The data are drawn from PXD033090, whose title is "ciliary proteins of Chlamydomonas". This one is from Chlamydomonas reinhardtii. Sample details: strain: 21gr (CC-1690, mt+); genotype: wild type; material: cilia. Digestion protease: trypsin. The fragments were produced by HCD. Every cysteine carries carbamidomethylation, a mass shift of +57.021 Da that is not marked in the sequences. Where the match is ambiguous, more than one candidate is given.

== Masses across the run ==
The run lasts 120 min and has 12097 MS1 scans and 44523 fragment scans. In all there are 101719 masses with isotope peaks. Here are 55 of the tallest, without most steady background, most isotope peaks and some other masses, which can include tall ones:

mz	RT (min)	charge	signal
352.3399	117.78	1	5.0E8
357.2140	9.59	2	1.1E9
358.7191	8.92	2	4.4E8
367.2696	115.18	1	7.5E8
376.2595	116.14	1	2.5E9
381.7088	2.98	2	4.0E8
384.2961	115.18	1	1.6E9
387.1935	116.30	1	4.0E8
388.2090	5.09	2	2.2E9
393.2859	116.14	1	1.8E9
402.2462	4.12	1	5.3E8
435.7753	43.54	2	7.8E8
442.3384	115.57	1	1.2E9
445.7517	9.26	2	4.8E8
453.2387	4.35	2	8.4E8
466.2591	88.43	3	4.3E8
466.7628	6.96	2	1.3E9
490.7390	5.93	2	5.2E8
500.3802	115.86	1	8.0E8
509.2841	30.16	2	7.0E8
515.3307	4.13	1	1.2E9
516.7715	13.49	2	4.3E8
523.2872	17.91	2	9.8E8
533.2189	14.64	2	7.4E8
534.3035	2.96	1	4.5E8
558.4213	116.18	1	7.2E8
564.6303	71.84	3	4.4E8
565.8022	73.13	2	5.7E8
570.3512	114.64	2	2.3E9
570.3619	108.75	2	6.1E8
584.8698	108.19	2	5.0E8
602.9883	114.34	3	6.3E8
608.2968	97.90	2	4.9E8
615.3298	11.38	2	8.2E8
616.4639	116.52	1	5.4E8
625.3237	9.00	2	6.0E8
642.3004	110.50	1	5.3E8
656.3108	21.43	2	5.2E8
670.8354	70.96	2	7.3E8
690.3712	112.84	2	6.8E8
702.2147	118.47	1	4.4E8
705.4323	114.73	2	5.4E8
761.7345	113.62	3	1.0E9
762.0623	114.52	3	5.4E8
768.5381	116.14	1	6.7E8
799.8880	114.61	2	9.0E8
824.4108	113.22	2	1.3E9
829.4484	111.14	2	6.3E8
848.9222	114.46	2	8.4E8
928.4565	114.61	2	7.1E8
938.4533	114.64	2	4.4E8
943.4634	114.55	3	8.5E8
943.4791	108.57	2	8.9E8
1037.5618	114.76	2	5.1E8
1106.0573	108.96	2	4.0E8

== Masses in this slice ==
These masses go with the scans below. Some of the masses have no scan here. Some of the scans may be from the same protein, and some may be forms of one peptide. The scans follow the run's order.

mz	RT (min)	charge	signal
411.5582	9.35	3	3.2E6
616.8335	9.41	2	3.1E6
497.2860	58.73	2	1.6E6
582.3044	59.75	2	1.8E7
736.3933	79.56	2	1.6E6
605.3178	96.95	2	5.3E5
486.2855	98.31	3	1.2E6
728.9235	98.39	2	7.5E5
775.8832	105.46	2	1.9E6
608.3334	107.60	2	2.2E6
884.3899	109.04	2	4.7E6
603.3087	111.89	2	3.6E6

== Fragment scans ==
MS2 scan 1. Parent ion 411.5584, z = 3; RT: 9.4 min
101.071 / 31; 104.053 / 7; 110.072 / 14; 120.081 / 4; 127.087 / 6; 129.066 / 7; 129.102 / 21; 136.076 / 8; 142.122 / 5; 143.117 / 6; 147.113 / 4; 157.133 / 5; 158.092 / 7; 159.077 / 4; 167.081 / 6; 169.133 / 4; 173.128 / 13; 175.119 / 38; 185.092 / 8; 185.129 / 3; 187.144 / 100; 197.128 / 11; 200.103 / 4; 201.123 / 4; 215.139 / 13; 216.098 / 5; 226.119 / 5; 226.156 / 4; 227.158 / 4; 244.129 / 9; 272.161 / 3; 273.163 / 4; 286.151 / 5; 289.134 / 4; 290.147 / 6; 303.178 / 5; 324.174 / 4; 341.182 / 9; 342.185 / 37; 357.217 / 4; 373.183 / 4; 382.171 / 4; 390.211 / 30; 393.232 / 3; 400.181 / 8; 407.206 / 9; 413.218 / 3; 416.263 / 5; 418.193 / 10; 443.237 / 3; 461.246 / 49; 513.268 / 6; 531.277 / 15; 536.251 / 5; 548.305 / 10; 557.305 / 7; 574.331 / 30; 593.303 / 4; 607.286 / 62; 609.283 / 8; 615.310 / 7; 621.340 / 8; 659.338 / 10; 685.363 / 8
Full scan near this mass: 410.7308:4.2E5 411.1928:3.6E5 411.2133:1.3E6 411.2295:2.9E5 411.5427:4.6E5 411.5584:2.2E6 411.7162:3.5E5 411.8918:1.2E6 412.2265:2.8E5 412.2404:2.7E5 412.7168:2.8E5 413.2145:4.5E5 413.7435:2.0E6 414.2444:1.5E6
Ion assignments:
175.119  y1
303.178  y2
390.211  y3
461.246  y4
574.331  y5
244.129  b2
418.193  b4
531.277  b5
659.338  b6
158.092  y1-NH3
286.151  y2-NH3
373.183  y3-NH3
443.237  y4-H2O
557.305  y5-NH3
685.363  y6-NH3
226.119  b2-H2O
400.181  b4-H2O
513.268  b5-H2O
272.161  IAS internal
101.071  imm. Q
Peptide: KDSSLQIASQR
ID confidence: 0.99
Not ruled out: none in contention
From: Cilia- and flagella-associated protein 73 (FAP73, M1V4Y8)

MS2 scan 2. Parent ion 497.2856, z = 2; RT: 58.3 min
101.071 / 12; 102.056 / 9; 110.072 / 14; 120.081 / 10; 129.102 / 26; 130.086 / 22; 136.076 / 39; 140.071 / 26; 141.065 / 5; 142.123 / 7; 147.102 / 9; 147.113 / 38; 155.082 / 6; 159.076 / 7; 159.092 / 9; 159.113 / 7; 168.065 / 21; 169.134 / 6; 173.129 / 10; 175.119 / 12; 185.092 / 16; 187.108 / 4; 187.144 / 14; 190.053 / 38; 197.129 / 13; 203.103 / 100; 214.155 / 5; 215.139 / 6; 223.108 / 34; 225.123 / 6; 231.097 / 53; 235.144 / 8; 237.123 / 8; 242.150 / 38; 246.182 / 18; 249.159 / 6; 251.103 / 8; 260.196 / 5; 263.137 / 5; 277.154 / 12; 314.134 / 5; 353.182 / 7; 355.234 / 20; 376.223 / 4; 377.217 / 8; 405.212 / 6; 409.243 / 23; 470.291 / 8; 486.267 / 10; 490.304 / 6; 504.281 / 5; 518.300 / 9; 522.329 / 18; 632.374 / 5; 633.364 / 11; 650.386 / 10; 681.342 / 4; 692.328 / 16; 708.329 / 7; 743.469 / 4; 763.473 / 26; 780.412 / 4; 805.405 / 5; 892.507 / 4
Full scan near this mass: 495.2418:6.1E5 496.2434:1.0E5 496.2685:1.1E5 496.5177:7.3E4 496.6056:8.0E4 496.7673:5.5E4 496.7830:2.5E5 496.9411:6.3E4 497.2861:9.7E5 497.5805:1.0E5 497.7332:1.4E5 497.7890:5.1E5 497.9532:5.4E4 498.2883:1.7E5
Ion assignments:
147.113  y1
246.182  y2
409.243  y3
522.329  y4
650.386  y5
763.473  y6
892.507  y7
231.097  b2
129.102  y1-H2O
130.086  y1-NH3
633.364  y5-NH3
203.103  a2
355.234  LQI internal
376.223  IYV internal
405.212  QIY internal
504.281  QIYV internal
518.300  LQIY internal
101.071  imm. Q
102.056  imm. E
136.076  imm. Y
Peptide: TELQIYVK
ID confidence: 0.99
Not ruled out: none in contention
From: Cilia- and flagella-associated protein 73 (FAP73, M1V4Y8)

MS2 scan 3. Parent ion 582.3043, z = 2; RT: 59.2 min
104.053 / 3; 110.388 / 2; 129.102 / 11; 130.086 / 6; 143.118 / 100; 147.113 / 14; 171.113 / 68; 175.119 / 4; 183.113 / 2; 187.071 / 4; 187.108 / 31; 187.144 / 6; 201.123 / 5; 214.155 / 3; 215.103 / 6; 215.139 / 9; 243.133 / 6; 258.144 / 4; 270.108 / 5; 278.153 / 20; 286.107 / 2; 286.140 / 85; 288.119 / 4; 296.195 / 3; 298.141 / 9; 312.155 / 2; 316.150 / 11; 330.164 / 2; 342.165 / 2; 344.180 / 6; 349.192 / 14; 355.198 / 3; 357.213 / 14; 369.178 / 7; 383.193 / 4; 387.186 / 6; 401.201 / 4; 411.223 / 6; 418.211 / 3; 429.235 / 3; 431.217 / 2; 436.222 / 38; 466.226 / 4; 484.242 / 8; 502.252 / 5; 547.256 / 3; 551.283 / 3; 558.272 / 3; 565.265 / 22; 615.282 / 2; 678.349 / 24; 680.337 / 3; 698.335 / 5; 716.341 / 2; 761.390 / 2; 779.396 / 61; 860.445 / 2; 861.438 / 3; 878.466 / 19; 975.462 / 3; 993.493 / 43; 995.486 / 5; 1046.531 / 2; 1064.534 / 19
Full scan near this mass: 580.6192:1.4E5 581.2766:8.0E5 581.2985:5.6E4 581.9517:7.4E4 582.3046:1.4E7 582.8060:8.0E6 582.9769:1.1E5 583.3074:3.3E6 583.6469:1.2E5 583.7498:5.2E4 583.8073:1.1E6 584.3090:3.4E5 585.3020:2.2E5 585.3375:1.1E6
Ion assignments:
147.113  y1
278.153  y2
349.192  y3
436.222  y4
565.265  y5
678.349  y6
779.396  y7
878.466  y8
993.493  y9
1064.534  y10
171.113  b2
286.140  b3
129.102  y1-H2O
130.086  y1-NH3
418.211  y4-H2O
547.256  y5-H2O
761.390  y7-H2O
861.438  y8-NH3
143.118  a2
258.144  a3
183.113  VT-H2O internal
187.071  AD internal
187.108  DV-CO internal
187.144  TL-CO internal
201.123  VT internal
215.103  DV internal
215.139  TL internal
243.133  LE internal
270.108  ESA-H2O internal
288.119  ESA internal
298.141  DVT-H2O internal
312.155  LES-H2O internal
316.150  DVT internal
330.164  LES internal
344.180  TLE internal
387.186  ADVT internal
401.201  LESA internal
429.235  DVTL internal
431.217  TLES internal
104.053  imm. M
Peptide: VADVTLESAMK
ID confidence: 0.99
Not ruled out: none in contention
From: Uncharacterized protein (CHLRE_02g142126v5, A8JDK1)

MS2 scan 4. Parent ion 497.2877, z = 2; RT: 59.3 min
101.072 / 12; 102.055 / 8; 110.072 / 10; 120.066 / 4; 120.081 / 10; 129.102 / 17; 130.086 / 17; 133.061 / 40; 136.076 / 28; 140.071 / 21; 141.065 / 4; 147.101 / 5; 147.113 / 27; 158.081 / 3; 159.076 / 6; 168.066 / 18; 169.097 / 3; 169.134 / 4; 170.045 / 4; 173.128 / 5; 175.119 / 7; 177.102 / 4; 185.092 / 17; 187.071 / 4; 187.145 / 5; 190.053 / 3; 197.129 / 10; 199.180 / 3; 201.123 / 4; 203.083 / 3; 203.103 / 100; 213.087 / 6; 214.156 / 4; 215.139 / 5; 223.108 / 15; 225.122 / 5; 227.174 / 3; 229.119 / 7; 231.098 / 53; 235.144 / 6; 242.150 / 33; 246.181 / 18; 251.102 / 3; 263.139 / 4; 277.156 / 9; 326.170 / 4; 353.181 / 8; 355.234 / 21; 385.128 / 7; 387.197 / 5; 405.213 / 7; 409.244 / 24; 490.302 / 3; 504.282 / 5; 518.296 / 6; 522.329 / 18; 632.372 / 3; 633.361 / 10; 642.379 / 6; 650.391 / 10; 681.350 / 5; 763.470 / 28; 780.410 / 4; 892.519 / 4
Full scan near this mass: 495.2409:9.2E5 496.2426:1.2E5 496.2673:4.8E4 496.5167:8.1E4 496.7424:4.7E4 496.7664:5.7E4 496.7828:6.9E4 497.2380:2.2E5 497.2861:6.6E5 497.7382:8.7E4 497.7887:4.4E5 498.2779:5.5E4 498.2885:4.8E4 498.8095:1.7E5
The same precursor as scan 2. The peaks in common include that scan's b2, y1, y2, y3, y4, y5, y6 and y7.
Ion assignments:
147.113  y1
246.181  y2
409.244  y3
522.329  y4
650.391  y5
763.470  y6
892.519  y7
231.098  b2
129.102  y1-H2O
130.086  y1-NH3
633.361  y5-NH3
213.087  b2-H2O
326.170  b3-H2O
203.103  a2
214.156  LQ-CO internal
235.144  YV-CO internal
242.150  LQ internal
263.139  YV internal
277.156  IY internal
355.234  LQI internal
405.213  QIY internal
504.282  QIYV internal
518.296  LQIY internal
101.072  imm. Q
102.055  imm. E
136.076  imm. Y
Peptide: TELQIYVK
ID confidence: 0.99
Not ruled out: none in contention
From: Cilia- and flagella-associated protein 73 (FAP73, M1V4Y8)

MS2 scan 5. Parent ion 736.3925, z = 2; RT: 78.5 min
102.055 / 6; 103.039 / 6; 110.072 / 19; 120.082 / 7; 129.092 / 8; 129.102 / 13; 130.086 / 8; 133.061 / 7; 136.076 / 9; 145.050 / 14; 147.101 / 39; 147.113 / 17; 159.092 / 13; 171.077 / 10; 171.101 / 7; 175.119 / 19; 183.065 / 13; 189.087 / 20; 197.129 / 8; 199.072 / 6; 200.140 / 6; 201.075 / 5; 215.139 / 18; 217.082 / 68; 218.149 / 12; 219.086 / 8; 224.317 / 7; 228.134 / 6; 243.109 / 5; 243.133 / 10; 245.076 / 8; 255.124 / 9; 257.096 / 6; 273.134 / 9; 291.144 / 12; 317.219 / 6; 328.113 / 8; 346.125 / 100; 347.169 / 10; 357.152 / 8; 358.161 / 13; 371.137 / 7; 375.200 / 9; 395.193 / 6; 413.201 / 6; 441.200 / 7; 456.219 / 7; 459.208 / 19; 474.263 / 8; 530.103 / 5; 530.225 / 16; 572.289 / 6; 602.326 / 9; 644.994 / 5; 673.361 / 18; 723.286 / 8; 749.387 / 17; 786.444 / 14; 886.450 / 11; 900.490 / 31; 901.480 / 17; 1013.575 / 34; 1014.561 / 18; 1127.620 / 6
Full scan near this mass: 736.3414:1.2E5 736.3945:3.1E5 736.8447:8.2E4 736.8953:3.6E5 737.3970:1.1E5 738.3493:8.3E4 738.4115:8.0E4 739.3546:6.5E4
Ion assignments:
147.113  y1
218.149  y2
317.219  y3
673.361  y6
786.444  y7
900.490  y8
1013.575  y9
217.082  b2
346.125  b3
459.208  b4
572.289  b5
129.102  y1-H2O
130.086  y1-NH3
200.140  y2-H2O
199.072  b2-H2O
328.113  b3-H2O
441.200  b4-H2O
189.087  a2
215.139  EI-CO internal
228.134  LN internal
243.109  NQ internal
243.133  EI internal
245.076  DE internal
357.152  NNQ internal
358.161  DEI internal
456.219  NLNN internal
102.055  imm. E
Peptide: TDEILNLNNQVAK
ID confidence: 0.99
Not ruled out: none in contention
From: Cilia- and flagella-associated protein 73 (FAP73, M1V4Y8)

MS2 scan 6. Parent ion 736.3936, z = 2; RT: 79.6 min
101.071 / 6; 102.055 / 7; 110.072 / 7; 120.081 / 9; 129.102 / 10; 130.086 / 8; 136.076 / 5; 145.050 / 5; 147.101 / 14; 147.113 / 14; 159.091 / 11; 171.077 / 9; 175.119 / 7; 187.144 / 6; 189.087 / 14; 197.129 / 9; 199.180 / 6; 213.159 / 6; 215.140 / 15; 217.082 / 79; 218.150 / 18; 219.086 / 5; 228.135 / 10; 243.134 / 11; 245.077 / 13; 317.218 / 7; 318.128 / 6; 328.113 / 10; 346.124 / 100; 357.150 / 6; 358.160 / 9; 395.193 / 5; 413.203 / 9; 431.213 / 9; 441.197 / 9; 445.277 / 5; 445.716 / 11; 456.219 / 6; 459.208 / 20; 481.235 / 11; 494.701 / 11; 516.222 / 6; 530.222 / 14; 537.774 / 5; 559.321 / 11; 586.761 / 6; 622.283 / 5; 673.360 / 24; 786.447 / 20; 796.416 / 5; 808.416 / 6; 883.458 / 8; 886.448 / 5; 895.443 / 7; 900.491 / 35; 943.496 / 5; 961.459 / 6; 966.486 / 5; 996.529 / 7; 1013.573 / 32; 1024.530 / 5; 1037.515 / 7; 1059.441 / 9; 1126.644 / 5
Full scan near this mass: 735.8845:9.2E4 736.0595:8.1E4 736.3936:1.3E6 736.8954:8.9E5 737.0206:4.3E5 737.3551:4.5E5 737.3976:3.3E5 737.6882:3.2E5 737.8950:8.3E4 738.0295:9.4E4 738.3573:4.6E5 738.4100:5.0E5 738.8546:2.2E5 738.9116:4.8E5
Same precursor as scan 5. Recurring here: scan 5's b4, y1, y2, y3, y6, y7, y8 and y9.
Ion assignments:
147.113  y1
218.150  y2
317.218  y3
445.277  y4
559.321  y5
673.360  y6
786.447  y7
900.491  y8
1013.573  y9
217.082  b2
346.124  b3
459.208  b4
129.102  y1-H2O
130.086  y1-NH3
883.458  y8-NH3
328.113  b3-H2O
441.197  b4-H2O
895.443  b8-H2O
189.087  a2
318.128  a3
431.213  a4
215.140  EI-CO internal
228.135  LN internal
243.134  EI internal
245.077  DE internal
357.150  NNQ internal
358.160  DEI internal
456.219  NLNN internal
101.071  imm. Q
102.055  imm. E
Peptide: TDEILNLNNQVAK
ID confidence: 0.99
Not ruled out: none in contention
From: Cilia- and flagella-associated protein 73 (FAP73, M1V4Y8)

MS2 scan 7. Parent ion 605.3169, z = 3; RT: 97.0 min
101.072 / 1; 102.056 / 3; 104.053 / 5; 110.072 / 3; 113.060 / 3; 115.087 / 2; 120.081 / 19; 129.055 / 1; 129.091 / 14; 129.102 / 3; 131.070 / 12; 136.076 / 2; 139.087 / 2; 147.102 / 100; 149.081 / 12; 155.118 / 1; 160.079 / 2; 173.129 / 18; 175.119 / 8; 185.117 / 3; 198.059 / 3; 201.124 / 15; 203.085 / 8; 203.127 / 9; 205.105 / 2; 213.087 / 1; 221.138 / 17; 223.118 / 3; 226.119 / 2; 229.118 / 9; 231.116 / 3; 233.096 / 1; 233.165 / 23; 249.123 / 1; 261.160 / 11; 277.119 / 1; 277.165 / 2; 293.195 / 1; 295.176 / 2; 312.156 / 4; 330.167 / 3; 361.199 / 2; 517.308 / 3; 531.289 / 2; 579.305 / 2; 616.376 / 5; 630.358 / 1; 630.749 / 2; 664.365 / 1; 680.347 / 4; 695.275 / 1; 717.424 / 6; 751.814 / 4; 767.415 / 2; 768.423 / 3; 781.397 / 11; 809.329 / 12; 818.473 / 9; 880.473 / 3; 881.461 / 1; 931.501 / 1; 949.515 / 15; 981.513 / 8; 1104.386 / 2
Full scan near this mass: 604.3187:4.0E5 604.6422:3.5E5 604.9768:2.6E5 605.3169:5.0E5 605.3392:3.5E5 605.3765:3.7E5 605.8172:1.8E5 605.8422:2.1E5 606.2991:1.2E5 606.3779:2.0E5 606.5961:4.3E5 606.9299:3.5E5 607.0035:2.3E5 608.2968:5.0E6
Ion assignments:
175.119  y1
531.289  y5
630.358  y6
767.415  y7
981.513  b9-CH4SO
101.072  imm. Q
104.053  imm. M
110.072  imm. H
768.423  y7 isotope
Peptide: M[Oxidation]MPQTLVLDHVSPATR isolated at M+2
ID confidence: 0.30
Not ruled out: MM[Oxidation]PQTLVLDHVSPATR isolated at M+2 (confidence 0.15); something unlisted (confidence 0.55)
From: Cilia- and flagella-associated protein 73 (FAP73, M1V4Y8), if the peptide is right

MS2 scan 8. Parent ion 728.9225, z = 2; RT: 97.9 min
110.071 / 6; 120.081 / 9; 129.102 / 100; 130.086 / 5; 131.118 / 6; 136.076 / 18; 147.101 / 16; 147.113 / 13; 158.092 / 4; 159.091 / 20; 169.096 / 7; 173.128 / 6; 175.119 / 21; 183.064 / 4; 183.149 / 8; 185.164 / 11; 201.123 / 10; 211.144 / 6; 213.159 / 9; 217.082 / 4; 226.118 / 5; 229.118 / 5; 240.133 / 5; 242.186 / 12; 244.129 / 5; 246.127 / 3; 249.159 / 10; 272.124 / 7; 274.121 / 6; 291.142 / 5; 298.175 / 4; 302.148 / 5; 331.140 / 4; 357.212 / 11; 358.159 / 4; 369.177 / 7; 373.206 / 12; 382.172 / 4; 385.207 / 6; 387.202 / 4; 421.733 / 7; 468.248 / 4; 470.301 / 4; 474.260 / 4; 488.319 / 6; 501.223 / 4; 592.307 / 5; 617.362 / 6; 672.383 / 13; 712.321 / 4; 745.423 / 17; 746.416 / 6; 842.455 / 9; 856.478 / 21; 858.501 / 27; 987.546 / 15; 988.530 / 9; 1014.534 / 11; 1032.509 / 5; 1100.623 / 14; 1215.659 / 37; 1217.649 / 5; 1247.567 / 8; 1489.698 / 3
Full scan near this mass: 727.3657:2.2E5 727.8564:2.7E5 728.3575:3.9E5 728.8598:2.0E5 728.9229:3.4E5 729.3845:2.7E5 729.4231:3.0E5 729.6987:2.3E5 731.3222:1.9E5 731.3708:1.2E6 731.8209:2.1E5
Ion assignments:
175.119  y1
488.319  y4
617.362  y5
745.423  y6
858.501  y7
987.546  y8
1100.623  y9
1215.659  y10
672.383  y11 2+
242.186  b2
357.212  b3
470.301  b4
158.092  y1-NH3
358.159  DLE internal
Peptide: LKDLELQESLIR
ID confidence: 0.99
Not ruled out: none in contention
From: Cilia- and flagella-associated protein 73 (FAP73, M1V4Y8)

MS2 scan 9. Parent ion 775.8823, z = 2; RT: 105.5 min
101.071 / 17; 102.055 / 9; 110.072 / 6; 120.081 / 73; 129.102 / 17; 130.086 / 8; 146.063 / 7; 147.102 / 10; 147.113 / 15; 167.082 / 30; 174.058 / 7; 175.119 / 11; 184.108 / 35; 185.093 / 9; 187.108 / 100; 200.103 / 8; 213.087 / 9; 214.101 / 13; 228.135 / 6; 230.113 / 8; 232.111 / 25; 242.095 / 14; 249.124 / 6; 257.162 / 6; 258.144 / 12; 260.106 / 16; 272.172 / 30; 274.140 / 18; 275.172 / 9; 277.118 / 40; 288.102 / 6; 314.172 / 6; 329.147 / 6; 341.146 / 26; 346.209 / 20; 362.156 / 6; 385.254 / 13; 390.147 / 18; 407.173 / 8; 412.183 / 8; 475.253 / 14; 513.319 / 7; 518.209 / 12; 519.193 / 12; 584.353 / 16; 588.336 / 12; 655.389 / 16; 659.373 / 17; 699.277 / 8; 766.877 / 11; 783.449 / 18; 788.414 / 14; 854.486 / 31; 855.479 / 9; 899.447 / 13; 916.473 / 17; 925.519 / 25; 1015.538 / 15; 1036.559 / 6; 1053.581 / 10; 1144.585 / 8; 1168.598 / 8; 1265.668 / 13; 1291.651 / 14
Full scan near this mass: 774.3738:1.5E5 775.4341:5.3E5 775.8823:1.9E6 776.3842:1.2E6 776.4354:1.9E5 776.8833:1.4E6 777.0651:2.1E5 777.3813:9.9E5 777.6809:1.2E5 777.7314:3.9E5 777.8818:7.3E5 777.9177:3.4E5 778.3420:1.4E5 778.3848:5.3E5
Ion assignments:
147.113  y1
275.172  y2
346.209  y3
475.253  y4
588.336  y5
659.373  y6
788.414  y7
916.473  y8
1015.538  y9
1144.585  y10
1291.651  y11
260.106  b2
407.173  b3
129.102  y1-H2O
130.086  y1-NH3
257.162  y2-H2O
258.144  y2-NH3
899.447  y8-NH3
242.095  b2-H2O
390.147  b3-NH3
518.209  b4-H2O
519.193  b4-NH3
101.071  a1
232.111  a2
766.877  precursor-H2O 2+
314.172  EAL internal
329.147  QEA internal
102.055  imm. E
120.081  imm. F
Peptide: QMFEVQEALEAQK
ID confidence: 0.99
Not ruled out: none in contention
From: Cilia- and flagella-associated protein 73 (FAP73, M1V4Y8)

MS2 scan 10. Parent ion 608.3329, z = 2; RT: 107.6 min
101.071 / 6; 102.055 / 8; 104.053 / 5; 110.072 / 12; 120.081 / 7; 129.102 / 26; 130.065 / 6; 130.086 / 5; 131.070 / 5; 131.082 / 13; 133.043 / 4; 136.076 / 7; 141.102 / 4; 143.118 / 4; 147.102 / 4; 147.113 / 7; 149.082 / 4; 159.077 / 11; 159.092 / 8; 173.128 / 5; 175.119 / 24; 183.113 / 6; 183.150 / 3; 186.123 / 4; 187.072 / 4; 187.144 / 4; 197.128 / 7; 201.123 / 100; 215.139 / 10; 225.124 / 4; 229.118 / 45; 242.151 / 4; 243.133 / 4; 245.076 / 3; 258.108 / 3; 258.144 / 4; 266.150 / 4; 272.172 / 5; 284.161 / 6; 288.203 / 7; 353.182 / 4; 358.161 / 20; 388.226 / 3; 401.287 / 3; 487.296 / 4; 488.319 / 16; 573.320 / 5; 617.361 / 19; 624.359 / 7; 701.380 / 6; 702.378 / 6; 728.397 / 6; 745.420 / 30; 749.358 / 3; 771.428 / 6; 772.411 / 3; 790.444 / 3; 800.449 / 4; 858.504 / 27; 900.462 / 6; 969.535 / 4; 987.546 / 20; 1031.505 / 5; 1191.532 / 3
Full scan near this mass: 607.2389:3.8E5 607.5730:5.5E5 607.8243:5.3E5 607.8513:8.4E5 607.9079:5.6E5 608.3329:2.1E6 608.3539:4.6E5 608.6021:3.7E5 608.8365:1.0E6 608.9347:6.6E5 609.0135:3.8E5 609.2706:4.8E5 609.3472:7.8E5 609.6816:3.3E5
Against scan 8, this peptide measures about 241.18 Da lighter. Recurring here: scan 8's y1, y4, y5, y6, y7 and y8. Moved by the same mass: that scan's b4 to 229.118 (b2 here).
Ion assignments:
175.119  y1
288.203  y2
401.287  y3
488.319  y4
617.361  y5
745.420  y6
858.504  y7
987.546  y8
229.118  b2
358.161  b3
728.397  y6-NH3
969.535  y8-H2O
201.123  a2
215.139  LE-CO internal
225.124  LE-H2O internal
242.151  LQ internal
243.133  LE internal
258.108  QE internal
101.071  imm. Q
102.055  imm. E
Peptide: DLELQESLIR
ID confidence: 0.99
Not ruled out: none in contention
From: Cilia- and flagella-associated protein 73 (FAP73, M1V4Y8)

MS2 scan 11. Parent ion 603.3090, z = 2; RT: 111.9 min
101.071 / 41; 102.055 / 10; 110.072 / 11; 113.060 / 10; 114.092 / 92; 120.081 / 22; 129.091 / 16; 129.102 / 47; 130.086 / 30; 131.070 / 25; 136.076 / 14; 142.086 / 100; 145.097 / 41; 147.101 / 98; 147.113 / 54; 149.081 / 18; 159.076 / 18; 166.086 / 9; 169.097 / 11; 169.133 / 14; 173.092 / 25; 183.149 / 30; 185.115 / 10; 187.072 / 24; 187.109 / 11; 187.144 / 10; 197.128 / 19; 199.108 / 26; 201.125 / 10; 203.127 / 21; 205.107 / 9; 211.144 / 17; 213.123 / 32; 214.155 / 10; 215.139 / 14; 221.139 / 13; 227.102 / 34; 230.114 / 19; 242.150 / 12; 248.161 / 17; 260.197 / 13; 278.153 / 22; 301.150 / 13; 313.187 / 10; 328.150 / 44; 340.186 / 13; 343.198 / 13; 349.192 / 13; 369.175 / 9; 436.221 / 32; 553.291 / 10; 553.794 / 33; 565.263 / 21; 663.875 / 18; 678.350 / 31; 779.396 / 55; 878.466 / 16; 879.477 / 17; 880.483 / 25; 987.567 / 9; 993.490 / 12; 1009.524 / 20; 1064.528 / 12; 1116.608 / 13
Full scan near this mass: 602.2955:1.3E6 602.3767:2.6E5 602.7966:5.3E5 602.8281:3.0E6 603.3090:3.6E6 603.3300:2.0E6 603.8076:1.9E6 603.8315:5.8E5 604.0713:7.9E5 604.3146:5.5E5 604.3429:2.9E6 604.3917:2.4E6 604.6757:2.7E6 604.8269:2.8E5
Relative to scan 3, the neutral mass is about 42.01 Da heavier. Recurring here: that scan's y3, y4, y5, y6, y7, y8, y9 and y10. Shifted by that mass: that scan's b2 to 213.123, b3 to 328.150.
Ion assignments:
147.113  y1
278.153  y2
349.192  y3
436.221  y4
565.263  y5
678.350  y6
779.396  y7
878.466  y8
993.490  y9
1064.528  y10
142.086  b1
213.123  b2
328.150  b3
129.102  y1-H2O
130.086  y1-NH3
114.092  a1
102.055  imm. E
879.477  y8 isotope
Peptide: [Acetyl]-VADVTLESAMK
ID confidence: 0.99
Not ruled out: none in contention
From: Uncharacterized protein (CHLRE_02g142126v5, A8JDK1)

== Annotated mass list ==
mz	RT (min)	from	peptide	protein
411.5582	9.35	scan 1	KDSSLQIASQR	FAP73
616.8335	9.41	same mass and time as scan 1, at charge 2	KDSSLQIASQR	FAP73
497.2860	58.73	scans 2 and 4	TELQIYVK	FAP73
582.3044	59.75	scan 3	VADVTLESAMK	Uncharacterized protein (A8JDK1)
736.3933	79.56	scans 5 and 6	TDEILNLNNQVAK	FAP73
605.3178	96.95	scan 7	M[Oxidation]MPQTLVLDHVSPATR isolated at M+2 (only a guess)	FAP73, if the peptide is right
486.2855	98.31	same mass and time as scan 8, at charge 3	LKDLELQESLIR	FAP73
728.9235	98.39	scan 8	LKDLELQESLIR	FAP73
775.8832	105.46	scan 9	QMFEVQEALEAQK	FAP73
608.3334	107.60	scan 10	DLELQESLIR	FAP73
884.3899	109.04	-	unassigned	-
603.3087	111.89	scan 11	[Acetyl]-VADVTLESAMK	Uncharacterized protein (A8JDK1)

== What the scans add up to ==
- Scans 1, 2, 4, 5, 6, 8, 9 and 10: 6 peptides of Cilia- and flagella-associated protein 73 (FAP73, M1V4Y8). These scans cover residues 35-47, 66-77, 187-194, 197-209 and 228-238 of its 308 residues. Scan 7 may belong here too.